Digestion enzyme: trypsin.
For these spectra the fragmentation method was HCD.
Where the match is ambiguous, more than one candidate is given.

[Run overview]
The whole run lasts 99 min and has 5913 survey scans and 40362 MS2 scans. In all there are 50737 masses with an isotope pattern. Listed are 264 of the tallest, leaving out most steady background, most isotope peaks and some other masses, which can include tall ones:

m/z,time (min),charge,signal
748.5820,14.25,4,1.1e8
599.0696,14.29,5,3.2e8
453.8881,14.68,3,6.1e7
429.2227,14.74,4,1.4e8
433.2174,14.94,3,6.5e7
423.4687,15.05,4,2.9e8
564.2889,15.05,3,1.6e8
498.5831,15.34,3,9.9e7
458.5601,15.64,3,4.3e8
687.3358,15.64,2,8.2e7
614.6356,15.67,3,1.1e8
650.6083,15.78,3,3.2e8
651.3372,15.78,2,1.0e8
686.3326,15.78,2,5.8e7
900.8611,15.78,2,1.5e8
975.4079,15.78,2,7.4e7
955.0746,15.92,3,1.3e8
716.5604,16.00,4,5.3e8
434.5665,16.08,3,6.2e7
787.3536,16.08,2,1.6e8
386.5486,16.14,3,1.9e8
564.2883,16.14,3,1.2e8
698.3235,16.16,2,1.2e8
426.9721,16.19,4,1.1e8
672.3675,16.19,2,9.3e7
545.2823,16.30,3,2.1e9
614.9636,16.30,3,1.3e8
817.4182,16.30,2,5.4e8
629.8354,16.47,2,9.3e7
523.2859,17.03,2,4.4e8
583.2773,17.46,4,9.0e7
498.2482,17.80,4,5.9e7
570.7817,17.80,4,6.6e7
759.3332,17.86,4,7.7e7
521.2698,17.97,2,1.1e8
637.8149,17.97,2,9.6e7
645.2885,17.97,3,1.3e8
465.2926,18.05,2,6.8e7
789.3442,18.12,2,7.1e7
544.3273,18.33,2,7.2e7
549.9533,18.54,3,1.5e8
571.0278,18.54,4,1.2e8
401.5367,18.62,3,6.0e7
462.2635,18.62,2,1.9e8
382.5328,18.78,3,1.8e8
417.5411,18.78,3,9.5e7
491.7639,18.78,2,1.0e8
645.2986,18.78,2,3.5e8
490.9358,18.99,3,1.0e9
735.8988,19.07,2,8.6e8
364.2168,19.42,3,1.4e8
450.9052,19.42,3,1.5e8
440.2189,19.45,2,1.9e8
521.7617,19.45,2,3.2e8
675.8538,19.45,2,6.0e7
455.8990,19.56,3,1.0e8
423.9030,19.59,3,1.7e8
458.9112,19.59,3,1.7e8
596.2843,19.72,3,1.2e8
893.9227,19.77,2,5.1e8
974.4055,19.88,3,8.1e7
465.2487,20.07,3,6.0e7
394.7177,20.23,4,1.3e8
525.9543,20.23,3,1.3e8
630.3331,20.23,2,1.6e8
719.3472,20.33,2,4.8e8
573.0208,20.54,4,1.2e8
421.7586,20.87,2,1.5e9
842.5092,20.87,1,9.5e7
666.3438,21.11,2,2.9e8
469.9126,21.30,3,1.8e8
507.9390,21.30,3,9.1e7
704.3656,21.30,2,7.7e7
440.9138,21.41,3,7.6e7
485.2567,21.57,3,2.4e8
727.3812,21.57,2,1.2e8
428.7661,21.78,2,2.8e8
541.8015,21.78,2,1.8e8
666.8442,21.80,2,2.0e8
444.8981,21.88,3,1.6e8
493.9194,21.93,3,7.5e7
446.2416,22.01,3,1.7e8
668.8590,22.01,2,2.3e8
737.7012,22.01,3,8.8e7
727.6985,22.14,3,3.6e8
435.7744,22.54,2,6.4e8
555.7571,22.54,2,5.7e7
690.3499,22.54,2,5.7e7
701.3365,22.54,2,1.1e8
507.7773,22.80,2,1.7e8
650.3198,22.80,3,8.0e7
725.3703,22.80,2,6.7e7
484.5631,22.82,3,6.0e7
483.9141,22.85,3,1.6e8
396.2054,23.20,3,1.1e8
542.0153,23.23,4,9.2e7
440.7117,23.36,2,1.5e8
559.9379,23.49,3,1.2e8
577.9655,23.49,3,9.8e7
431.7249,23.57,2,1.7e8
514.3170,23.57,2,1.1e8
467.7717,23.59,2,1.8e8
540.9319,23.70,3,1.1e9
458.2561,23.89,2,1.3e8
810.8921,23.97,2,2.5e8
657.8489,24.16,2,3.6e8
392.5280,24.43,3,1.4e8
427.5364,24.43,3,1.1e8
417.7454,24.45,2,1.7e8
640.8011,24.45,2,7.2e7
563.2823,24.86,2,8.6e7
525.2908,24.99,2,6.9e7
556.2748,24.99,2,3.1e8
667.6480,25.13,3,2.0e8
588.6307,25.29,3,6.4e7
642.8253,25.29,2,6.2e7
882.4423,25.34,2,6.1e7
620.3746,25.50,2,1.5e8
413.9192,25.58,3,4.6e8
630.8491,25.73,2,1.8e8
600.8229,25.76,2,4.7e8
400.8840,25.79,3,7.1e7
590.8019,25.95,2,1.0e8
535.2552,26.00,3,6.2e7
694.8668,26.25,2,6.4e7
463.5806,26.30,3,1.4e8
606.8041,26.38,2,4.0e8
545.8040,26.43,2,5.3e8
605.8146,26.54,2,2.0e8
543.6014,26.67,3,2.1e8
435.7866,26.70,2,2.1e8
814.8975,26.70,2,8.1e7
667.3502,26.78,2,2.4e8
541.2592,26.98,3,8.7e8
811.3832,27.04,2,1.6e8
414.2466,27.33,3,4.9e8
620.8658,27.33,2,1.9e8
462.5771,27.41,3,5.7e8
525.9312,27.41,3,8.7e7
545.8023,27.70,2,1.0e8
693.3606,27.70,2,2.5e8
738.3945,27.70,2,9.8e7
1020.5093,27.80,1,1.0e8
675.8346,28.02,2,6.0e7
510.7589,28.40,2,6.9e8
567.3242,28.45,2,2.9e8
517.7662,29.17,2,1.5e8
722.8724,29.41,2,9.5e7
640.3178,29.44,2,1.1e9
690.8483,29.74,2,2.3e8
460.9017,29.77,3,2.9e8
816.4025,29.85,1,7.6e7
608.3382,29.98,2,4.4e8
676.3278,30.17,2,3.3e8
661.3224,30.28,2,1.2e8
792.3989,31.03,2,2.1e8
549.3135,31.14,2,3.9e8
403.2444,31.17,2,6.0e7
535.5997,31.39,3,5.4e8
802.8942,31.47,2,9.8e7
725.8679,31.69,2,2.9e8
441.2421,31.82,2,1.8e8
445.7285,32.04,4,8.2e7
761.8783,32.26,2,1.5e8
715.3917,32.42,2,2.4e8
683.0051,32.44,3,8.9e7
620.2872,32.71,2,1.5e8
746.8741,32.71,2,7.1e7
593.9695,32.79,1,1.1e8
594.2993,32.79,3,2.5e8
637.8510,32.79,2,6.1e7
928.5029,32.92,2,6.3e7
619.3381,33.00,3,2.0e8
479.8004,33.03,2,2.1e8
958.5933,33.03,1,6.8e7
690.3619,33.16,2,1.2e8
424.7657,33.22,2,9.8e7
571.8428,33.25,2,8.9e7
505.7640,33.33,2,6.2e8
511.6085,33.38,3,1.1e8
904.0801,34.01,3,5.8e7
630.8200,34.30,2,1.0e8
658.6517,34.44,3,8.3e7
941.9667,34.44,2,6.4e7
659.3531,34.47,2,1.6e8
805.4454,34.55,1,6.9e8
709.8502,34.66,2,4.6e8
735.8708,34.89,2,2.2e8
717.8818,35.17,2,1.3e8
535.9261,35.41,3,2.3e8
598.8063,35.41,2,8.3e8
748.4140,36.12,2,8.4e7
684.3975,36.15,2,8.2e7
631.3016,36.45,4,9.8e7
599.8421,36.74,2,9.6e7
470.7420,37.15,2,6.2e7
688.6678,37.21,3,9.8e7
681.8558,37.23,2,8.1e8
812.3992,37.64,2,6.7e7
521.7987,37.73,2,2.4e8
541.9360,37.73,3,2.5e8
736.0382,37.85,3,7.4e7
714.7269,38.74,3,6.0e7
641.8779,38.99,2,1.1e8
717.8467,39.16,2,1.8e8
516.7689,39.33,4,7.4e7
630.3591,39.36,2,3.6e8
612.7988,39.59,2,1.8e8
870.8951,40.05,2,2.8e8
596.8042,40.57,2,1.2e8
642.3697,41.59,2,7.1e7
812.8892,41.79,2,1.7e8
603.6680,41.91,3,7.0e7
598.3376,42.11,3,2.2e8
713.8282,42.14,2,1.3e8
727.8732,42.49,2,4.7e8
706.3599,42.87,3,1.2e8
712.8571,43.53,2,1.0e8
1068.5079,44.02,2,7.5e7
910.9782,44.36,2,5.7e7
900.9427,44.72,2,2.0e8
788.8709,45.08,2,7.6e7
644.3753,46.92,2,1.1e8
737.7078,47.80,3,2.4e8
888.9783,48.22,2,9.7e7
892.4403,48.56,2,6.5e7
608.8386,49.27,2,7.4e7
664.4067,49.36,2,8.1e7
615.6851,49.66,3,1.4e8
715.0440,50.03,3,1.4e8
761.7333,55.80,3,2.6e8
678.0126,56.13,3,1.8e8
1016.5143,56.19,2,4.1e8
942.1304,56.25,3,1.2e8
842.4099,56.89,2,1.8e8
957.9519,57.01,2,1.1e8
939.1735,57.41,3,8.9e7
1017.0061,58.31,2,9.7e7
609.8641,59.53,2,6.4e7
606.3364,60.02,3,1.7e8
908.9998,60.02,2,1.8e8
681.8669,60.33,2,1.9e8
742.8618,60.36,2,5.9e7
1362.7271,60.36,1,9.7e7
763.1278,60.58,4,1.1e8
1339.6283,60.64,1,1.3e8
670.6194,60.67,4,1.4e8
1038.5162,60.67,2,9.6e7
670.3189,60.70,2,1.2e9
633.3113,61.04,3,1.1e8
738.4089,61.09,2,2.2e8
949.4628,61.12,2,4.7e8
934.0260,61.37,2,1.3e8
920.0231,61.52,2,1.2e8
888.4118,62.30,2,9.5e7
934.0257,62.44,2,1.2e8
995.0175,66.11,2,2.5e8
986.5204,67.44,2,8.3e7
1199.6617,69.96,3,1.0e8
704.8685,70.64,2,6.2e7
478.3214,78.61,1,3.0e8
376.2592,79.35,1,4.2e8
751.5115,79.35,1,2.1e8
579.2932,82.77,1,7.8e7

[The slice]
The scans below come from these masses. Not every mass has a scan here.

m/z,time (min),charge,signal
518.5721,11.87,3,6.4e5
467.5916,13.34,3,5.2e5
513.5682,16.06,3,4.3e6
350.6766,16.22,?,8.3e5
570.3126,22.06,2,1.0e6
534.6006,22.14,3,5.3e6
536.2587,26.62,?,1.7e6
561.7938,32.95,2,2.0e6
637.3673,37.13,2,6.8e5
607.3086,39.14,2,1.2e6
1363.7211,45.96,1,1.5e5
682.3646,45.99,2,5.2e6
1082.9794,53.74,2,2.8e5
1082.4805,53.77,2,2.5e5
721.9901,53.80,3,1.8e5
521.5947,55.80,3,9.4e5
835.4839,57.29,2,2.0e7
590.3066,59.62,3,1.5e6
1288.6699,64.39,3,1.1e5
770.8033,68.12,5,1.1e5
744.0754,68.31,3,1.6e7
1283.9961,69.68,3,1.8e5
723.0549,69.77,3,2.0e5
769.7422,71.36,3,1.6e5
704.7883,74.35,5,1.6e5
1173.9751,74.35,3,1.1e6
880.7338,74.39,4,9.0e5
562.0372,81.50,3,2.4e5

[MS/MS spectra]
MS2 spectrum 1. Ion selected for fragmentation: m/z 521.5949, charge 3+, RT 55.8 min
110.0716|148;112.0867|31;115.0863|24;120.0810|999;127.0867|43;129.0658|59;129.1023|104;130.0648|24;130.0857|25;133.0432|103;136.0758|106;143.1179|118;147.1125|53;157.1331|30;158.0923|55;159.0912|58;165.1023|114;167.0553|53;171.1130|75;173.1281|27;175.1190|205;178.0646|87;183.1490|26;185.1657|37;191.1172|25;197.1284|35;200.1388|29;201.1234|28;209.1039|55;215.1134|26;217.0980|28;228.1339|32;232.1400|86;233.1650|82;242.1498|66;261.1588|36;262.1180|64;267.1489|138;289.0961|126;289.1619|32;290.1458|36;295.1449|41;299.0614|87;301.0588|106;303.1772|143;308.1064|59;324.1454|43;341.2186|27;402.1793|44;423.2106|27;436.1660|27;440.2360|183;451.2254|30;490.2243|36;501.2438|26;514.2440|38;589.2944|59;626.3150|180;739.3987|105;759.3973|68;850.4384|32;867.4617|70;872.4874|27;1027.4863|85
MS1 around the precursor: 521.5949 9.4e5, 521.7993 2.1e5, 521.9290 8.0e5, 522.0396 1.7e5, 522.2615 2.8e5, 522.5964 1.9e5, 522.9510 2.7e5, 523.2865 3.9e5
Likeliest peptide: GAIFFC(+57.02)QLWHAGR
Chance of being right: 99%
Fragment assignments: 110.0716 -> imm(H); 112.0867 -> imm(R-NH3); 120.0810 -> imm(F); 129.0658 -> b2; 133.0432 -> imm(C(cam)); 158.0923 -> y1-NH3; 159.0912 -> imm(W); 175.1190 -> y1; 209.1039 -> internal-HA; 215.1134 -> y2-NH3; 232.1400 -> y2; 233.1650 -> internal-IF-CO; 242.1498 -> b3; 261.1588 -> internal-IF; 267.1489 -> internal-FF-CO; 289.0961 -> internal-C(+57.02)Q; 295.1449 -> internal-FF; 303.1772 -> y3; 308.1064 -> internal-FC(+57.02); 324.1454 -> internal-WH; 402.1793 -> internal-C(+57.02)QL; 423.2106 -> y4-NH3; 436.1660 -> internal-FC(+57.02)Q; 440.2360 -> y4; 514.2440 -> y8^2; 626.3150 -> y5; 739.3987 -> y6; 850.4384 -> y7-NH3; 867.4617 -> y7; 1027.4863 -> y8

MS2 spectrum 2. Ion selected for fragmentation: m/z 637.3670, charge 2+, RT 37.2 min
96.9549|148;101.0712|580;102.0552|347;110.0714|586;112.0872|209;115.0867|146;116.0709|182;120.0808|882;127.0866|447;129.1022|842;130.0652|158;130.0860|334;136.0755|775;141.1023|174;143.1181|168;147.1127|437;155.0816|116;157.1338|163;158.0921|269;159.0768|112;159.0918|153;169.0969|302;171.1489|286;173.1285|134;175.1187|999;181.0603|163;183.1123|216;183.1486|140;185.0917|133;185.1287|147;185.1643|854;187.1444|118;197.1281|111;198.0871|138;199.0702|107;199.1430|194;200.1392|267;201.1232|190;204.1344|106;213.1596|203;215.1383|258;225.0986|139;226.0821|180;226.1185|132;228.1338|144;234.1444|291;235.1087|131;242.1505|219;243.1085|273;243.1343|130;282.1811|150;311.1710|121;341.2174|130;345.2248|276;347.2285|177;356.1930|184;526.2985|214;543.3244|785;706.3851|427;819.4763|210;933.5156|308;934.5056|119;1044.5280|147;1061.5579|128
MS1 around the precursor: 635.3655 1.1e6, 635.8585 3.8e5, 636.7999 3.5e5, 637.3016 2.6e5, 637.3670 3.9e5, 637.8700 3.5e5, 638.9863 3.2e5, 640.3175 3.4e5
Likeliest peptide: VIQNLYPALSR
Chance of being right: 99%
Fragment assignments: 101.0712 -> imm(Q); 112.0872 -> imm(R-NH3); 136.0755 -> imm(Y); 158.0921 -> y1-NH3; 175.1187 -> y1; 185.1643 -> a2; 213.1596 -> b2; 282.1811 -> internal-PAL; 341.2174 -> b3; 356.1930 -> internal-IQN; 526.2985 -> y5-NH3; 543.3244 -> y5; 706.3851 -> y6; 819.4763 -> y7; 933.5156 -> y8

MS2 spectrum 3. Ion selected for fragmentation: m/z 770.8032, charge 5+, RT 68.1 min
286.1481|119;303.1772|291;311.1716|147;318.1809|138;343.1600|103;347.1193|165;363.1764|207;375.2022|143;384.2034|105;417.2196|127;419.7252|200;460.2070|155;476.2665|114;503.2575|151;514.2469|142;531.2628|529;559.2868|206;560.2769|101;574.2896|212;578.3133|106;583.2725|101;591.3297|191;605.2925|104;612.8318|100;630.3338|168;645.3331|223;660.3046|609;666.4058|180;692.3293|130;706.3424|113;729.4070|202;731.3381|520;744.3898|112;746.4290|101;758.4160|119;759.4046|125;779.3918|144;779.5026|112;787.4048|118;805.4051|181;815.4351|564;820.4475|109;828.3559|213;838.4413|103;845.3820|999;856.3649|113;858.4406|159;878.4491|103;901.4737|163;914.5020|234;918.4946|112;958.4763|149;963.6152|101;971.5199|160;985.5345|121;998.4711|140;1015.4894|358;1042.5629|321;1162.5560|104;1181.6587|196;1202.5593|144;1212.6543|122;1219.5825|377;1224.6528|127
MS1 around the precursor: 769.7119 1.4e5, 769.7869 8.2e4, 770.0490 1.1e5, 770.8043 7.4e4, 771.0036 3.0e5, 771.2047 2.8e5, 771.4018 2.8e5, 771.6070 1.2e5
Likeliest peptide: unassigned

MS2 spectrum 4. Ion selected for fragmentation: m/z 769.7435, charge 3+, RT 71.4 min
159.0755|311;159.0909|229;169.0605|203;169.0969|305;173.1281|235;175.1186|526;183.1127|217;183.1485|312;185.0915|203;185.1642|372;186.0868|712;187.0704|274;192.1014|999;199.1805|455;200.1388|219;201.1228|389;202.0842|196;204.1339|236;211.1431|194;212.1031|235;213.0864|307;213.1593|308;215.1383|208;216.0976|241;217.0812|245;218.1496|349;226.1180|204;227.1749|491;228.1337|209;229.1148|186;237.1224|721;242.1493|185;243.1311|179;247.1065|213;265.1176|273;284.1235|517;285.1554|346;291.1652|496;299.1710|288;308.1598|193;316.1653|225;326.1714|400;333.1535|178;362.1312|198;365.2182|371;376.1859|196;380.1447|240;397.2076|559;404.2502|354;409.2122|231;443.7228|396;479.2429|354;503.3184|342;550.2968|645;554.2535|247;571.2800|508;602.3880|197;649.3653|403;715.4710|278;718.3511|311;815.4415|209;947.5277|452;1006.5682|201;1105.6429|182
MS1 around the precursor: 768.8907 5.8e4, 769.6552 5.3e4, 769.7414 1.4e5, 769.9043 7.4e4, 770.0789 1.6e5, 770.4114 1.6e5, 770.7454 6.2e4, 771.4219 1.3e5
Likeliest peptide: K(+43.01)GENVFVSAASGAVGQLVGQFAK
Chance of being right: 40%
Fragment assignments: 183.1127 -> y3^2; 200.1388 -> y2-H2O; 201.1228 -> y2-NH3; 212.1031 -> b2-NH3; 216.0976 -> internal-ASG; 218.1496 -> y2; 228.1337 -> internal-GAV; 285.1554 -> internal-VGQ; 299.1710 -> internal-GQL; 333.1535 -> internal-GQF; 365.2182 -> y3; 409.2122 -> b7^2; 443.7228 -> b8-H2O^2; 479.2429 -> b9-H2O^2; 550.2968 -> y5; 554.2535 -> b5-NH3; 571.2800 -> b5; 649.3653 -> y6; 718.3511 -> b6; 947.5277 -> y9

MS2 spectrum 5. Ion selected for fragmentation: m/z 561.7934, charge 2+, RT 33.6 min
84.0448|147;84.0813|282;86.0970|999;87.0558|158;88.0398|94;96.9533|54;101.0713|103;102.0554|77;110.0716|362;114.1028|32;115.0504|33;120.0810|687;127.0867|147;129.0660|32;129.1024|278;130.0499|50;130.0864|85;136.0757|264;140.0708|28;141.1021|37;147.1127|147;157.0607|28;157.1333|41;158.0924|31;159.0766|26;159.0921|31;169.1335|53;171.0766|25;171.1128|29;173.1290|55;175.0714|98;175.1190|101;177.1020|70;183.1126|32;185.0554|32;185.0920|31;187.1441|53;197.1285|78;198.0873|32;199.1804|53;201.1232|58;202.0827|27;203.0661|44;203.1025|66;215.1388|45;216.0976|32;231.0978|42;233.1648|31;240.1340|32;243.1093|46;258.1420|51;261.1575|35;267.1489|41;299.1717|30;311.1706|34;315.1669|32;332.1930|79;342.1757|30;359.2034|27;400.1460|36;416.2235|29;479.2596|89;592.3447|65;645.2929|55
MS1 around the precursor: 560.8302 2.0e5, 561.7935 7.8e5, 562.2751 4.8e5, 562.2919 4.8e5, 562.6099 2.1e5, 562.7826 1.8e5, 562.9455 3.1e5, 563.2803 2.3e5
Likeliest peptide: DSNTLLFGQK
Chance of being right: 80%
Fragment assignments: 84.0448 -> imm(Q-NH3); 84.0813 -> imm(K-NH3); 86.0970 -> imm(L/I); 87.0558 -> imm(N); 88.0398 -> a1; 101.0713 -> imm(Q); 120.0810 -> imm(F); 129.1024 -> y1-H2O; 130.0864 -> y1-NH3; 147.1127 -> y1; 175.0714 -> a2; 185.0554 -> b2-H2O; 187.1441 -> internal-TL-CO; 197.1285 -> internal-TL-H2O; 198.0873 -> internal-NT-H2O; 202.0827 -> internal-SN; 203.0661 -> b2; 215.1388 -> internal-TL; 216.0976 -> internal-NT; 233.1648 -> internal-LF-CO; 258.1420 -> y2-NH3; 261.1575 -> internal-LF; 315.1669 -> y3-NH3; 332.1930 -> y3; 400.1460 -> b4-H2O; 479.2596 -> y4; 592.3447 -> y5

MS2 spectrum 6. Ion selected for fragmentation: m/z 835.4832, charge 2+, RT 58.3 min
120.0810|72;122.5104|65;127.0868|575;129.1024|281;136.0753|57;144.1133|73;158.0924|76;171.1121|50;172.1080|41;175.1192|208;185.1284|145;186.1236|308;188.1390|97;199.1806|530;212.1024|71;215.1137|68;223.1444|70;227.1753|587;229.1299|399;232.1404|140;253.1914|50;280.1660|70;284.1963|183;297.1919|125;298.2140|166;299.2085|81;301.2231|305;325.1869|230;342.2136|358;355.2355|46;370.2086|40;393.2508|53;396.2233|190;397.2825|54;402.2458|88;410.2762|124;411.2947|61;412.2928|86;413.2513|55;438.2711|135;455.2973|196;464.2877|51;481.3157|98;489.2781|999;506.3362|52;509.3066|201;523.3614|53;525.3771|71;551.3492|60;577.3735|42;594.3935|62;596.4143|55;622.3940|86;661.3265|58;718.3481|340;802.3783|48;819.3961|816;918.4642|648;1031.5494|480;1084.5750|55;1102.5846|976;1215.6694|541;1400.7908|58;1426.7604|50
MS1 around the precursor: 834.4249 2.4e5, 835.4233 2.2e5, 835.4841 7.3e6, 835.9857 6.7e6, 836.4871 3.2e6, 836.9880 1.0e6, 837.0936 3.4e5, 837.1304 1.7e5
Likeliest peptide: LRGKVALITGGDSGIGR
Chance of being right: 90%
Fragment assignments: 158.0924 -> y1-NH3; 175.1192 -> y1; 215.1137 -> y2-NH3; 232.1404 -> y2; 284.1963 -> internal-VAL; 298.2140 -> internal-ALI; 299.2085 -> internal-KVA; 397.2825 -> internal-VALI; 402.2458 -> y4; 412.2928 -> internal-KVAL; 489.2781 -> y5; 661.3265 -> y7; 718.3481 -> y8; 819.3961 -> y9; 1215.6694 -> y13; 1400.7908 -> y15

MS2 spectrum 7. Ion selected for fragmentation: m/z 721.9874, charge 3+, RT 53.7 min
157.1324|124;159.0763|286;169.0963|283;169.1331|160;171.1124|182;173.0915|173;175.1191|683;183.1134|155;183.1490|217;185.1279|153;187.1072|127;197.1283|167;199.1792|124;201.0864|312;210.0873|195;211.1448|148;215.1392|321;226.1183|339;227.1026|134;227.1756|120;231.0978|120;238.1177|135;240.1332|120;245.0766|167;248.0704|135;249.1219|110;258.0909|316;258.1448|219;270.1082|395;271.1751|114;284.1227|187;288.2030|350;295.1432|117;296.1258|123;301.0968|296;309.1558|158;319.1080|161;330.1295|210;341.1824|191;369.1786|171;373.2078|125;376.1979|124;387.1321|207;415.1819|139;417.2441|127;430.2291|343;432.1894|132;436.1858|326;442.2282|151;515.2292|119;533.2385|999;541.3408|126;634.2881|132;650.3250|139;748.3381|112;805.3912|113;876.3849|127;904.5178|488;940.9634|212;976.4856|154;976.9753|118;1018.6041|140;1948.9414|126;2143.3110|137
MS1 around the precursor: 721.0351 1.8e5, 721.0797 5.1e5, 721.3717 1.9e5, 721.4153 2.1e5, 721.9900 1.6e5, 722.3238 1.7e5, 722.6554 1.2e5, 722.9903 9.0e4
Likeliest peptide: ASC(+57.02)LADEVAEEIQNTPC(+57.02)EK
Chance of being right: 90%
Fragment assignments: 159.0763 -> b2; 210.0873 -> y3-NH3^2; 258.1448 -> y2-H2O; 301.0968 -> b3-H2O; 319.1080 -> b3; 330.1295 -> internal-AEE; 387.1321 -> internal-PC(+57.02)E; 415.1819 -> internal-ADEV; 432.1894 -> b4; 436.1858 -> y3; 515.2292 -> y4-H2O; 533.2385 -> y4; 634.2881 -> y5; 748.3381 -> y6; 876.3849 -> y7

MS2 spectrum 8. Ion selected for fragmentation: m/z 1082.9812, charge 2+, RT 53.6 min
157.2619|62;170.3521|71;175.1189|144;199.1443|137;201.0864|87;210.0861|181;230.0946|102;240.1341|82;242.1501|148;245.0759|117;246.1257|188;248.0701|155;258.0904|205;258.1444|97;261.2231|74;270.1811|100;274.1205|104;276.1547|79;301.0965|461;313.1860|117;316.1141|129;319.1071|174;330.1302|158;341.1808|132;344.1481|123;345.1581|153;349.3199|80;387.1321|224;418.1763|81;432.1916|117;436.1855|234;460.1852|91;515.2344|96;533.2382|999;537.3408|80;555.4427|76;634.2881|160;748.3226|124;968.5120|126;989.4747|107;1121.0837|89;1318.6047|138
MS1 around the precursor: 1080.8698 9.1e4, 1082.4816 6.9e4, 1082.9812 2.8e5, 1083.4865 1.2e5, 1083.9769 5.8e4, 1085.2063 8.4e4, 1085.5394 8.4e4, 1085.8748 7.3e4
Likeliest peptide: ASC(+57.02)LADEVAEEIQNTPC(+57.02)EK as its M+1 isotope
Chance of being right: 99%
Fragment assignments: 201.0864 -> internal-AE; 230.0946 -> internal-PC(+57.02)-CO; 242.1501 -> internal-IQ; 245.0759 -> internal-DE; 246.1257 -> internal-C(+57.02)L-CO; 248.0701 -> internal-SC(+57.02); 258.0904 -> internal-PC(+57.02); 258.1444 -> y2-H2O; 274.1205 -> internal-C(+57.02)L; 276.1547 -> y2; 301.0965 -> b3-H2O; 316.1141 -> internal-ADE; 319.1071 -> b3; 330.1302 -> internal-AEE; 344.1481 -> internal-DEV; 345.1581 -> internal-C(+57.02)LA; 387.1321 -> internal-PC(+57.02)E; 418.1763 -> y3-H2O; 432.1916 -> b4; 436.1855 -> y3; 460.1852 -> internal-C(+57.02)LAD; 515.2344 -> y4-H2O; 533.2382 -> y4; 634.2881 -> y5; 748.3226 -> y6; 989.4747 -> y8; 1318.6047 -> y11

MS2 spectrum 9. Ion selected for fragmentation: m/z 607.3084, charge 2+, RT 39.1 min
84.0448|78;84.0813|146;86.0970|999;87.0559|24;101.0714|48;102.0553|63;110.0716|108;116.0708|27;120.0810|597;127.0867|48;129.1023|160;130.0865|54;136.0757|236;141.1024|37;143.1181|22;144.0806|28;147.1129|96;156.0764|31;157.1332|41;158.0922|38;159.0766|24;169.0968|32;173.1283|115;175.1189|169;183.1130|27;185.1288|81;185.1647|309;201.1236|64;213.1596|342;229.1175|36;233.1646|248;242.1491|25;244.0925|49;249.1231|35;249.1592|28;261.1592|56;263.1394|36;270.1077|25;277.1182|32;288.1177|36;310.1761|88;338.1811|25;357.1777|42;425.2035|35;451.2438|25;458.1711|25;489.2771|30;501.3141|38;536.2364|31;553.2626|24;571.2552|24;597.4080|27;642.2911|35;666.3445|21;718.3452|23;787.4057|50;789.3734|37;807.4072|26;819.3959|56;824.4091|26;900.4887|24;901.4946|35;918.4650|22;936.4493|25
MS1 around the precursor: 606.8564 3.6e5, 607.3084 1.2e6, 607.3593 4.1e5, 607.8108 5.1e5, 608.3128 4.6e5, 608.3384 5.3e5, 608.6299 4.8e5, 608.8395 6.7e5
Likeliest peptide: LFESALQDYK
Chance of being right: 99%
Fragment assignments: 84.0448 -> imm(E-H2O); 84.0813 -> imm(K-NH3); 86.0970 -> imm(L/I); 101.0714 -> imm(Q); 102.0553 -> imm(E); 120.0810 -> imm(F); 129.1023 -> y1-H2O; 130.0865 -> y1-NH3; 136.0757 -> imm(Y); 147.1129 -> y1; 157.1332 -> internal-AL-CO; 159.0766 -> internal-SA; 185.1288 -> internal-AL; 233.1646 -> a2; 242.1491 -> internal-LQ; 244.0925 -> internal-QD; 249.1231 -> internal-FE-CO; 261.1592 -> b2; 270.1077 -> internal-ESA-H2O; 277.1182 -> internal-FE; 288.1177 -> internal-ESA; 310.1761 -> y2; 357.1777 -> internal-LQD; 425.2035 -> y3; 536.2364 -> y4-NH3; 553.2626 -> y4; 666.3445 -> y5; 824.4091 -> y7

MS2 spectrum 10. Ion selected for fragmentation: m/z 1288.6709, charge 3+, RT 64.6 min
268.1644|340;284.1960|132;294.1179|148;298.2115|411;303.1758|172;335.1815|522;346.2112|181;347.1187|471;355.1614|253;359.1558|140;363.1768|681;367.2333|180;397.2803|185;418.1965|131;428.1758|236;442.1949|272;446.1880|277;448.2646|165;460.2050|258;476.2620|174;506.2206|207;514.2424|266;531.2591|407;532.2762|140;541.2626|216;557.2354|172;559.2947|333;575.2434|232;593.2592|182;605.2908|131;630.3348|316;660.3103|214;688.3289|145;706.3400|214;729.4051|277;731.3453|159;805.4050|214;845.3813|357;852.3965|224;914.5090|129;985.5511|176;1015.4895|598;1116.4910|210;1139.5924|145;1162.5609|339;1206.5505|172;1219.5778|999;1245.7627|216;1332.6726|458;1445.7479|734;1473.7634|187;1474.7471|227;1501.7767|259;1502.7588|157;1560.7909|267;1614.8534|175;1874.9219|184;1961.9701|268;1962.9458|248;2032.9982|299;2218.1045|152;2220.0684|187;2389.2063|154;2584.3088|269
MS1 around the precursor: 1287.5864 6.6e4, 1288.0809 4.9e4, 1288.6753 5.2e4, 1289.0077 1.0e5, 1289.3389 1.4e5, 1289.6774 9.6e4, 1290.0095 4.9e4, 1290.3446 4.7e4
Likeliest peptide: LSSGDVFVIPAGHPVAVK(+57.02)ASSNLDLLGFGINAENNQR
Chance of being right: 70%
Lower-ranked matches: LSSGDVFVIPAGH(+57.02)PVAVKASSNLDLLGFGINAENNQR (15%)
Localization is not certain.
Fragment assignments, assuming the first: 268.1644 -> internal-PVA; 284.1960 -> internal-LLG; 303.1758 -> y2; 346.2112 -> internal-VFV; 347.1187 -> internal-SSGD; 359.1558 -> internal-SGDV; 363.1768 -> internal-PAGH; 367.2333 -> internal-PVAV; 442.1949 -> b5-H2O; 460.2050 -> b5; 514.2424 -> y4-NH3; 531.2591 -> y4; 541.2626 -> b6-H2O; 559.2947 -> internal-PAGHPV; 660.3103 -> y5; 688.3289 -> b7-H2O; 706.3400 -> b7; 731.3453 -> y6; 805.4050 -> b8; 845.3813 -> y7; 1015.4895 -> y9; 1162.5609 -> y10; 1219.5778 -> y11; 1332.6726 -> y12; 1445.7479 -> y13; 1473.7634 -> y28^2; 1501.7767 -> b30-NH3^2; 1560.7909 -> y14; 1874.9219 -> y17; 1961.9701 -> y18; 2032.9982 -> y19; 2218.1045 -> y20; 2584.3088 -> y24

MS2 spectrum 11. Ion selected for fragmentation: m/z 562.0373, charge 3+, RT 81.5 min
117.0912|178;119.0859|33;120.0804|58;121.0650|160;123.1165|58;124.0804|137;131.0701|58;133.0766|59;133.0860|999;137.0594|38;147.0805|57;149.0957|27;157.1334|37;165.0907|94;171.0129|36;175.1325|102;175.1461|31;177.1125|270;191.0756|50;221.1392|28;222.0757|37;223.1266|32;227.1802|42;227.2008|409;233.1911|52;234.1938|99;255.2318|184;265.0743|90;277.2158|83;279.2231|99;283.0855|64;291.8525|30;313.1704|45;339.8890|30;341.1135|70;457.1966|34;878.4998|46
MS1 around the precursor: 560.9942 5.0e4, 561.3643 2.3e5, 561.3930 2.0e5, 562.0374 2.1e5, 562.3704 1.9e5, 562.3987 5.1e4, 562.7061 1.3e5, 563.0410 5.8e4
Likeliest peptide: none found

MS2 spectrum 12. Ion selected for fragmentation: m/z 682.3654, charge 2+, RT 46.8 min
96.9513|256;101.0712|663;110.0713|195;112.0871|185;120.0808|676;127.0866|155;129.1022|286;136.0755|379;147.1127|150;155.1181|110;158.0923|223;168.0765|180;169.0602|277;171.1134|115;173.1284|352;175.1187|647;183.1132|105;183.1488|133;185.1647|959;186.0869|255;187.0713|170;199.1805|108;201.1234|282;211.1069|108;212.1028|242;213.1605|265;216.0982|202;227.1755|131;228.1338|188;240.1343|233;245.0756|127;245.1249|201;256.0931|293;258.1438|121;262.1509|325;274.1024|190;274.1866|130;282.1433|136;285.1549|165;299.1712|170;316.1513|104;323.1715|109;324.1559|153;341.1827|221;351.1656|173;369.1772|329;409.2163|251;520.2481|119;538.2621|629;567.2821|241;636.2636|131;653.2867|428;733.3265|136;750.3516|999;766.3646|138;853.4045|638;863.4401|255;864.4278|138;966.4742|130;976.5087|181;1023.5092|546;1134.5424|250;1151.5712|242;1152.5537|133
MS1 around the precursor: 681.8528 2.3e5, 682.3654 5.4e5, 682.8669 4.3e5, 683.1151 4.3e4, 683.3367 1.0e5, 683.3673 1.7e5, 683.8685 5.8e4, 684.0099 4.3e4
Likeliest peptide: IVQGLSIDEFSR
Chance of being right: 99%
Fragment assignments: 101.0712 -> imm(Q); 112.0871 -> imm(R-NH3); 120.0808 -> imm(F); 158.0923 -> y1-NH3; 171.1134 -> internal-GL; 173.1284 -> internal-LS-CO; 175.1187 -> y1; 183.1132 -> internal-LS-H2O; 185.1647 -> a2; 186.0869 -> internal-QG; 201.1234 -> internal-LS; 213.1605 -> b2; 228.1338 -> internal-VQ; 240.1343 -> internal-GLS-H2O; 245.0756 -> internal-DE; 245.1249 -> y2-NH3; 258.1438 -> internal-GLS; 262.1509 -> y2; 285.1549 -> internal-VQG; 299.1712 -> internal-QGL; 316.1513 -> internal-SID; 409.2163 -> y3; 520.2481 -> y4-H2O; 538.2621 -> y4; 567.2821 -> y10-H2O^2; 636.2636 -> y5-NH3; 653.2867 -> y5; 766.3646 -> y6; 853.4045 -> y7; 966.4742 -> y8; 1023.5092 -> y9; 1134.5424 -> y10-NH3; 1151.5712 -> y10

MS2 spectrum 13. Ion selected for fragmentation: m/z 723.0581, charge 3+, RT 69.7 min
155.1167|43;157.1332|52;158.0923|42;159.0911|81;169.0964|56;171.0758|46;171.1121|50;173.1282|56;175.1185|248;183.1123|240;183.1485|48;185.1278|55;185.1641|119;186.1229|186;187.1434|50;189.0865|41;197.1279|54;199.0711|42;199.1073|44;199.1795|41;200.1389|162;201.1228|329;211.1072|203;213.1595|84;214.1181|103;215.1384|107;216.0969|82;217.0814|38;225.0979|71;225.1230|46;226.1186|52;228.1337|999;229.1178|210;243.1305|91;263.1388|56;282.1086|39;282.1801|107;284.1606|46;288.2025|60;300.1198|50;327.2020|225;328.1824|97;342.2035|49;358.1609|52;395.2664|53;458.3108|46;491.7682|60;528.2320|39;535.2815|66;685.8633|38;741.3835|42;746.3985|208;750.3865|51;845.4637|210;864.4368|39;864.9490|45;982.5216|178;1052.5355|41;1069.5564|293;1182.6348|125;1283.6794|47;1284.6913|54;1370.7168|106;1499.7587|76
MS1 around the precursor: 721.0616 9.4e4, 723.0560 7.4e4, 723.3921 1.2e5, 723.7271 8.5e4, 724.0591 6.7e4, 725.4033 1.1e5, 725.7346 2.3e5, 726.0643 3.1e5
Likeliest peptide: INVIDIESTLSHVC(+57.02)QAVLR
Chance of being right: 99%
Fragment assignments: 158.0923 -> y1-NH3; 171.0758 -> internal-ST-H2O; 171.1121 -> internal-AV; 173.1282 -> internal-LS-CO; 175.1185 -> y1; 183.1123 -> internal-LS-H2O; 185.1641 -> internal-VI-CO; 186.1229 -> internal-NV-CO; 187.1434 -> internal-TL-CO; 189.0865 -> internal-ST; 197.1279 -> internal-TL-H2O; 199.0711 -> internal-ES-H2O; 200.1389 -> a2; 201.1228 -> internal-LS; 211.1072 -> b2-NH3; 213.1595 -> internal-VI; 214.1181 -> internal-NV; 215.1384 -> internal-TL; 217.0814 -> internal-ES; 225.0979 -> internal-SH; 228.1337 -> b2; 229.1178 -> internal-ID; 288.2025 -> y2; 327.2020 -> b3; 342.2035 -> internal-IDI; 358.1609 -> internal-DIE; 458.3108 -> y4; 491.7682 -> y8^2; 535.2815 -> y9^2; 685.8633 -> y12^2; 741.3835 -> y13-H2O^2; 746.3985 -> y6; 750.3865 -> y13^2; 845.4637 -> y7; 864.4368 -> y15^2; 982.5216 -> y8; 1052.5355 -> y9-NH3; 1069.5564 -> y9; 1182.6348 -> y10; 1283.6794 -> y11; 1284.6913 -> y11 iso1; 1370.7168 -> y12; 1499.7587 -> y13

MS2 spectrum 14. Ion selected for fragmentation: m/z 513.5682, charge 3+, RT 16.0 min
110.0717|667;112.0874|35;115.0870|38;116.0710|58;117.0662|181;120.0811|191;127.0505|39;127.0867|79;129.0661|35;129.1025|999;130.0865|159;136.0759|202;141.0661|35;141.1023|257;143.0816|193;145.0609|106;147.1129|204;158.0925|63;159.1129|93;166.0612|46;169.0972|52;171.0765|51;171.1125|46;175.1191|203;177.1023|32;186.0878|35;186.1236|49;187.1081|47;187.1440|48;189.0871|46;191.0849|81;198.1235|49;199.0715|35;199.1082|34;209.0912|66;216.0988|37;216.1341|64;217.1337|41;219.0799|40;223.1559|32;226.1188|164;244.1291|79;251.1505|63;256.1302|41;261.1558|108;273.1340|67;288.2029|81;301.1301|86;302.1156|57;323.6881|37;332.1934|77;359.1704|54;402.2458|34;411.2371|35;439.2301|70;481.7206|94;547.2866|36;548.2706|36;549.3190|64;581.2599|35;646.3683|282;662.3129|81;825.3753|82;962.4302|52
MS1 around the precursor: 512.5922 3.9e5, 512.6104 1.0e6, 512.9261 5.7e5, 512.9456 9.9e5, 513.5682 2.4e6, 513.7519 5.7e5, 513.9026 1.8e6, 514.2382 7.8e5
Likeliest peptide: GSMSTIHYNTN(+0.98)ANK
Chance of being right: 55%
Lower-ranked matches: GSMSTIHYN(+0.98)TNANK (40%)
Localization is not certain.
Fragment assignments, assuming the first: 110.0717 -> imm(H); 117.0662 -> a2; 127.0505 -> b2-H2O; 129.1025 -> y1-H2O; 130.0865 -> y1-NH3; 136.0759 -> imm(Y); 145.0609 -> b2; 147.1129 -> y1; 244.1291 -> y2-NH3; 261.1558 -> y2; 332.1934 -> y3; 439.2301 -> internal-STIH; 481.7206 -> y8^2; 548.2706 -> y5; 662.3129 -> y6; 825.3753 -> y7; 962.4302 -> y8

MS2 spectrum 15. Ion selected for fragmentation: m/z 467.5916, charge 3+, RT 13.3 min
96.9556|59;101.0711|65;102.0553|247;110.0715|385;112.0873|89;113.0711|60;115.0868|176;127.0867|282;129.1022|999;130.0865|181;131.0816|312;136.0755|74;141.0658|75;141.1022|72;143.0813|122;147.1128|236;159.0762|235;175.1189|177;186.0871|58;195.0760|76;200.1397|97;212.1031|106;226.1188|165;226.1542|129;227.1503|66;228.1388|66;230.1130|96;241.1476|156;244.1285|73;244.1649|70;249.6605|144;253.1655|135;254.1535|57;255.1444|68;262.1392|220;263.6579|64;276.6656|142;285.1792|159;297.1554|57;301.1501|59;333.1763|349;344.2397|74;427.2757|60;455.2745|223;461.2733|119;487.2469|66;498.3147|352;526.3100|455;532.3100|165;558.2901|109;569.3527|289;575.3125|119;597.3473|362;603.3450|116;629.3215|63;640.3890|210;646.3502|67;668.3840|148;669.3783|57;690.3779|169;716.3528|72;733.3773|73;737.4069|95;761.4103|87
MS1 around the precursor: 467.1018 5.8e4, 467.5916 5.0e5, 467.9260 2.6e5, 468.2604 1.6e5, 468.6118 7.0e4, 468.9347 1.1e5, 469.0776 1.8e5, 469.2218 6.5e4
Likeliest peptide: LRGQAAASAAK(+43.01)ADK
Chance of being right: 85%
Fragment assignments: 101.0711 -> imm(Q); 112.0873 -> imm(R-NH3); 127.0867 -> b2-NH3^2; 129.1022 -> y1-H2O; 130.0865 -> y1-NH3; 147.1128 -> y1; 212.1031 -> internal-AAS-H2O; 228.1388 -> b4^2; 230.1130 -> internal-AAS; 244.1285 -> y2-H2O; 253.1655 -> b2-NH3; 255.1444 -> b5-NH3^2; 262.1392 -> y2; 263.6579 -> b5^2; 301.1501 -> internal-AAAS; 333.1763 -> y3; 427.2757 -> a4; 455.2745 -> b4; 487.2469 -> y4-NH3; 498.3147 -> a5; 526.3100 -> b5; 558.2901 -> y5-NH3; 569.3527 -> a6; 575.3125 -> y5; 597.3473 -> b6; 629.3215 -> y6-NH3; 640.3890 -> a7; 646.3502 -> y6; 668.3840 -> b7; 716.3528 -> y7-NH3; 733.3773 -> y7; 737.4069 -> b8-H2O

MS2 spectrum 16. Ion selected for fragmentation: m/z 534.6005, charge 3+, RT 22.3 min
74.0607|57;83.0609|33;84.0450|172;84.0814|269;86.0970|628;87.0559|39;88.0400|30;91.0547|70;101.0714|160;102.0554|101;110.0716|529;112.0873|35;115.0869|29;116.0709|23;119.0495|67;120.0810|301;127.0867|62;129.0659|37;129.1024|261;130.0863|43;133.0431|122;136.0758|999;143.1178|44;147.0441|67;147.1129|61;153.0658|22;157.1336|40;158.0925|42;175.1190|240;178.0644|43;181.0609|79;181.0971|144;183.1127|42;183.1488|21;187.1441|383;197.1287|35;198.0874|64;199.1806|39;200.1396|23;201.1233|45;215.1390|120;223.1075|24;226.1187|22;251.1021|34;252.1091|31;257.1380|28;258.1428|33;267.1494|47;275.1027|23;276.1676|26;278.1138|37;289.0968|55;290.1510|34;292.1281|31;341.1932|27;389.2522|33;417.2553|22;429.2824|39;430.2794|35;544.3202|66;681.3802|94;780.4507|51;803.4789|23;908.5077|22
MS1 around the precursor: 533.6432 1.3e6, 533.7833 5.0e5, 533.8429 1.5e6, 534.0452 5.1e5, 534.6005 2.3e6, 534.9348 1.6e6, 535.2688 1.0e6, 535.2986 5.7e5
Likeliest peptide: YQELC(+57.02)QVHNAALR
Chance of being right: 99%
Fragment assignments: 84.0450 -> imm(E-H2O); 86.0970 -> imm(L/I); 87.0559 -> imm(N); 101.0714 -> imm(Q); 102.0554 -> imm(E); 110.0716 -> imm(H); 112.0873 -> imm(R-NH3); 133.0431 -> imm(C(cam)); 136.0758 -> imm(Y); 158.0925 -> y1-NH3; 175.1190 -> y1; 252.1091 -> internal-HN; 275.1027 -> b2-NH3; 289.0968 -> internal-C(+57.02)Q; 292.1281 -> b2; 341.1932 -> y6^2; 430.2794 -> y4; 544.3202 -> y5; 681.3802 -> y6; 780.4507 -> y7; 908.5077 -> y8

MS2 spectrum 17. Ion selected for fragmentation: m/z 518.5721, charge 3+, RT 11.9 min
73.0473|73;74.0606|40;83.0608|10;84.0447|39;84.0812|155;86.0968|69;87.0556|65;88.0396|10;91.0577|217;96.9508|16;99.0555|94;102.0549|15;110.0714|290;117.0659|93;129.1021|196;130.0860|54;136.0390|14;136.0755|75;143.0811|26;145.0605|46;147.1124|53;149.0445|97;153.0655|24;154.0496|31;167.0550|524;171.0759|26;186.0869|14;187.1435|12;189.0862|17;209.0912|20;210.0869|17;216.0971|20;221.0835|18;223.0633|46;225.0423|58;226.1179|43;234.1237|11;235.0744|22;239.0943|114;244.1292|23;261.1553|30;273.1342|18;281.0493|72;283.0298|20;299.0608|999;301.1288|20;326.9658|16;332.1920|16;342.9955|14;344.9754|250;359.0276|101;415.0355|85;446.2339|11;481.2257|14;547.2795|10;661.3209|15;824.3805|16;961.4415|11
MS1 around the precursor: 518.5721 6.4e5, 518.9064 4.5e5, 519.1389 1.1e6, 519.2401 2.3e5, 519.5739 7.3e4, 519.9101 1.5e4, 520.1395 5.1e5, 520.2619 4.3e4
Likeliest peptide: GSM(+15.99)STIHYNTNANK
Chance of being right: 99%
Fragment assignments: 74.0606 -> y1^2; 84.0812 -> imm(K-NH3); 86.0968 -> imm(L/I); 87.0556 -> imm(N); 110.0714 -> imm(H); 117.0659 -> a2; 129.1021 -> y1-H2O; 130.0860 -> y1-NH3; 136.0755 -> imm(Y); 145.0605 -> b2; 147.1124 -> y1; 244.1292 -> y2-NH3; 261.1553 -> y2; 332.1920 -> y3; 446.2339 -> y4; 481.2257 -> y8^2; 547.2795 -> y5; 661.3209 -> y6; 824.3805 -> y7; 961.4415 -> y8

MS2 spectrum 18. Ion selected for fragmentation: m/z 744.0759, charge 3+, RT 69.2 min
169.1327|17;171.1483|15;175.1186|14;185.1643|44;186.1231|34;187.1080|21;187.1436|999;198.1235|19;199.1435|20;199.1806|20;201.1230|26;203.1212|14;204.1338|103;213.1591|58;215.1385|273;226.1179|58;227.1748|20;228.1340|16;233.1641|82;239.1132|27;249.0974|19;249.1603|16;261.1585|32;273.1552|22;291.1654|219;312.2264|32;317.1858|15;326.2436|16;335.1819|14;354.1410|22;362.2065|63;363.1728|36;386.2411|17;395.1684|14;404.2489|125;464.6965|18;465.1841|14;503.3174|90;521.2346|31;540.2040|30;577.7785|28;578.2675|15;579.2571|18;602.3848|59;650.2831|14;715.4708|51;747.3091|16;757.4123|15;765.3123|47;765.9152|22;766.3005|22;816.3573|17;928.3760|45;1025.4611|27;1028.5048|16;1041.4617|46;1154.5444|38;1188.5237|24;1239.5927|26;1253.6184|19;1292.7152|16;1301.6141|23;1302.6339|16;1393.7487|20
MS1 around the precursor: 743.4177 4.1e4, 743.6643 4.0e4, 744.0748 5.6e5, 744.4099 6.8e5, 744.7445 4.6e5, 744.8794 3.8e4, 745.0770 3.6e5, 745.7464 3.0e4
Likeliest peptide: not identified

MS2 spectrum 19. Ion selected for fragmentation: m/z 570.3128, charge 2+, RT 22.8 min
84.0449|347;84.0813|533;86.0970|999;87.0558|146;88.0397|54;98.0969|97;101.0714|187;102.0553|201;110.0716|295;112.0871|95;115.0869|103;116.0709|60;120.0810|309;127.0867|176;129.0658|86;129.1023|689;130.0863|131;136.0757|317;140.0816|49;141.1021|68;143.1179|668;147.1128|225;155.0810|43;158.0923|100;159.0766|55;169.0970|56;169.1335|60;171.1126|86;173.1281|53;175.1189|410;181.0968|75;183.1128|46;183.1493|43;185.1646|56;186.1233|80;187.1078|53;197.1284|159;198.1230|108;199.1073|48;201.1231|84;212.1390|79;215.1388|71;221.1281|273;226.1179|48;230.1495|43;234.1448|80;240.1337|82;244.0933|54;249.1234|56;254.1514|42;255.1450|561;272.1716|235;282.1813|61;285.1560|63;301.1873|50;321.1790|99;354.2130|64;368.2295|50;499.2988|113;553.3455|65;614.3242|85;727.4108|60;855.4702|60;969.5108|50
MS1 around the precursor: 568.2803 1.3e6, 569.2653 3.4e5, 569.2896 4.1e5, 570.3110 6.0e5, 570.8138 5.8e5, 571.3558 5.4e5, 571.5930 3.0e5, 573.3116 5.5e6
Likeliest peptide: (+57.02)-LNQLDQVPR
Chance of being right: 90%
Fragment assignments: 84.0449 -> imm(Q-NH3); 86.0970 -> imm(L/I); 87.0558 -> imm(N); 88.0397 -> imm(D); 101.0714 -> imm(Q); 112.0871 -> imm(R-NH3); 143.1179 -> a1; 158.0923 -> y1-NH3; 171.1126 -> b1; 175.1189 -> y1; 255.1450 -> y2-NH3; 272.1716 -> y2; 285.1560 -> b2; 354.2130 -> y3-NH3; 499.2988 -> y4; 614.3242 -> y5; 727.4108 -> y6; 855.4702 -> y7; 969.5108 -> y8

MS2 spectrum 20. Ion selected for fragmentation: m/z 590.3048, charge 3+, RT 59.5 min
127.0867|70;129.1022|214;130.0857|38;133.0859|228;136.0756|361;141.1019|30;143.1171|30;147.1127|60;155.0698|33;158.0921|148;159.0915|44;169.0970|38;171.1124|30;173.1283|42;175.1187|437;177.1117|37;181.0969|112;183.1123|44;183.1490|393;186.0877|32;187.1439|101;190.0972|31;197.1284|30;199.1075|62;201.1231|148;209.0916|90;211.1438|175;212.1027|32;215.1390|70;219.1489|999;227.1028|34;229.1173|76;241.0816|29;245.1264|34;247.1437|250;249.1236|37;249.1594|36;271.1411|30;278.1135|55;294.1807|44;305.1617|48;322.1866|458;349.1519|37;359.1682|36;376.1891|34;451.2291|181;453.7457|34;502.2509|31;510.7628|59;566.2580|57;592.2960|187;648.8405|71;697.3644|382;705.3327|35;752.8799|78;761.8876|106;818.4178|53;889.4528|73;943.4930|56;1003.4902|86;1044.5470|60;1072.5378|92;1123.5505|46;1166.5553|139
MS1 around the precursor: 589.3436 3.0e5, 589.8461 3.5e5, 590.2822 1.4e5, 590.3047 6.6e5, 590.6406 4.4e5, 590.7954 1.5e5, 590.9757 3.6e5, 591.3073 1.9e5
Likeliest peptide: FVEPIYNAIRDEFR
Chance of being right: 99%
Fragment assignments: 136.0756 -> imm(Y); 158.0921 -> y1-NH3; 175.1187 -> y1; 183.1490 -> internal-PI-CO; 186.0877 -> internal-NA; 199.1075 -> internal-EP-CO; 201.1231 -> internal-VE-CO; 209.0916 -> internal-EP-H2O; 211.1438 -> internal-PI; 219.1489 -> a2; 227.1028 -> internal-EP; 229.1173 -> internal-VE; 247.1437 -> b2; 278.1135 -> internal-YN; 305.1617 -> y2-NH3; 322.1866 -> y2; 349.1519 -> internal-YNA; 376.1891 -> b3; 451.2291 -> y3; 453.7457 -> y7^2; 502.2509 -> y8-NH3^2; 510.7628 -> y8^2; 566.2580 -> y4; 592.2960 -> y9^2; 648.8405 -> y10^2; 697.3644 -> y11^2; 705.3327 -> y5-NH3; 752.8799 -> y12-H2O^2; 761.8876 -> y12^2; 818.4178 -> y6-NH3; 889.4528 -> y7-NH3; 1003.4902 -> y8-NH3; 1166.5553 -> y9-NH3

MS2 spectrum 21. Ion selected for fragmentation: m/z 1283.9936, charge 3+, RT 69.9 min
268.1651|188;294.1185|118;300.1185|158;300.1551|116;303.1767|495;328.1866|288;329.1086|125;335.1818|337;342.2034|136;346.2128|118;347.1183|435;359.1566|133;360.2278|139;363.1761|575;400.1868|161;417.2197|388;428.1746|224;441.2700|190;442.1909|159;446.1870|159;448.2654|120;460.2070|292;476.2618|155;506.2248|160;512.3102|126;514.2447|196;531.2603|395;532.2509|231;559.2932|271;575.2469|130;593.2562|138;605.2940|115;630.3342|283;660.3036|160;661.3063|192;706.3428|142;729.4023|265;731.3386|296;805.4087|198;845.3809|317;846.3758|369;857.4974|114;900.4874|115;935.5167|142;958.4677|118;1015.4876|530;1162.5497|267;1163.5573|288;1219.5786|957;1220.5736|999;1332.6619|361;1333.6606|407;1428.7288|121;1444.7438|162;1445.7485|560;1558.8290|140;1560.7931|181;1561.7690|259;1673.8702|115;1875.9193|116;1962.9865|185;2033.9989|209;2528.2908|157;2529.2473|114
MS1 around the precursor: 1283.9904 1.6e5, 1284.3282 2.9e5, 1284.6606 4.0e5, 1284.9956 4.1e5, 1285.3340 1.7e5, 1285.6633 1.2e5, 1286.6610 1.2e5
Likeliest peptide: unassigned

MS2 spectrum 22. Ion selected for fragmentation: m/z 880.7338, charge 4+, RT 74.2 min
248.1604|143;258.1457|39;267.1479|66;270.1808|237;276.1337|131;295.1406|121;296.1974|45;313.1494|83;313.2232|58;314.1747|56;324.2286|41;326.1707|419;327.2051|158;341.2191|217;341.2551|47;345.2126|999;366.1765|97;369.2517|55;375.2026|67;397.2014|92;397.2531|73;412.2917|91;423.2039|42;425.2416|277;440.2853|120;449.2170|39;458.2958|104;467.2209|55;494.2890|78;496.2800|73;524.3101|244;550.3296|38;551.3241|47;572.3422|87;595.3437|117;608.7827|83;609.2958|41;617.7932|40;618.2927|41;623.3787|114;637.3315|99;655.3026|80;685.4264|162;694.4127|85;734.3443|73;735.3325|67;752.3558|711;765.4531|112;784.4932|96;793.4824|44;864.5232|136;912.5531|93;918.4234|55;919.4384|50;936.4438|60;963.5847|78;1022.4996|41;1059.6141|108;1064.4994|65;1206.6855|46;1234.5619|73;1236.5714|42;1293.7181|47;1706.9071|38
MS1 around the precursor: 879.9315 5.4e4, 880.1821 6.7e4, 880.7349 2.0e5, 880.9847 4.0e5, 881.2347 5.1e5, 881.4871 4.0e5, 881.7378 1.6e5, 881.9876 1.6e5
Likeliest peptide: VGLVAPIDVVVPPGNTGLDPSQTSFFQVLNIPTK
Chance of being right: 99%
Fragment assignments: 248.1604 -> y2; 270.1808 -> b3; 295.1406 -> internal-PSQ-H2O; 296.1974 -> internal-VVP; 313.1494 -> internal-PSQ; 326.1707 -> internal-PID; 327.2051 -> y3-H2O; 341.2191 -> internal-QVL; 341.2551 -> a4; 345.2126 -> y3; 366.1765 -> internal-PPGN; 369.2517 -> b4; 375.2026 -> internal-FQV; 412.2917 -> a5; 423.2039 -> internal-FFQ; 425.2416 -> internal-PIDV; 440.2853 -> b5; 458.2958 -> y4; 467.2209 -> internal-PPGNT; 524.3101 -> internal-PIDVV; 572.3422 -> y5; 623.3787 -> internal-PIDVVV; 685.4264 -> y6; 765.4531 -> b8; 784.4932 -> y7; 864.5232 -> b9; 912.5531 -> y8; 963.5847 -> b10; 1059.6141 -> y9; 1206.6855 -> y10; 1293.7181 -> y11; 1706.9071 -> y15

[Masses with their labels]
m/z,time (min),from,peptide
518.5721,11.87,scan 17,GSM(+15.99)STIHYNTNANK
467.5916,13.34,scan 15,LRGQAAASAAK(+43.01)ADK
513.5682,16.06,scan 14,GSMSTIHYNTN(+0.98)ANK (site uncertain)
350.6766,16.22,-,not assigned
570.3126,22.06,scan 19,(+57.02)-LNQLDQVPR
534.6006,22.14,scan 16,YQELC(+57.02)QVHNAALR
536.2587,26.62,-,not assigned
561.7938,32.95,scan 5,DSNTLLFGQK (uncertain)
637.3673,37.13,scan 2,VIQNLYPALSR
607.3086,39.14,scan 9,LFESALQDYK
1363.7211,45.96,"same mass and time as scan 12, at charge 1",IVQGLSIDEFSR
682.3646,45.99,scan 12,IVQGLSIDEFSR
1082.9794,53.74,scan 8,ASC(+57.02)LADEVAEEIQNTPC(+57.02)EK as its M+1 isotope
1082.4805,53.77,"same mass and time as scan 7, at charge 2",ASC(+57.02)LADEVAEEIQNTPC(+57.02)EK
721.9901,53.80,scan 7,ASC(+57.02)LADEVAEEIQNTPC(+57.02)EK
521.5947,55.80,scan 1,GAIFFC(+57.02)QLWHAGR
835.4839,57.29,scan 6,LRGKVALITGGDSGIGR
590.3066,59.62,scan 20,FVEPIYNAIRDEFR
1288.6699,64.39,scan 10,LSSGDVFVIPAGHPVAVK(+57.02)ASSNLDLLGFGINAENNQR (site uncertain)
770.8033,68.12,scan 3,not assigned
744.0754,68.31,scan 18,not assigned
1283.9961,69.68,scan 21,not assigned
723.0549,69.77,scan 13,INVIDIESTLSHVC(+57.02)QAVLR
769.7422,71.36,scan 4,K(+43.01)GENVFVSAASGAVGQLVGQFAK (only a guess)
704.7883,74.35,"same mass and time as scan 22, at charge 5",VGLVAPIDVVVPPGNTGLDPSQTSFFQVLNIPTK
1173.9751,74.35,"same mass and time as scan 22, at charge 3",VGLVAPIDVVVPPGNTGLDPSQTSFFQVLNIPTK
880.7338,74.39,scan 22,VGLVAPIDVVVPPGNTGLDPSQTSFFQVLNIPTK
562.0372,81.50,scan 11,not assigned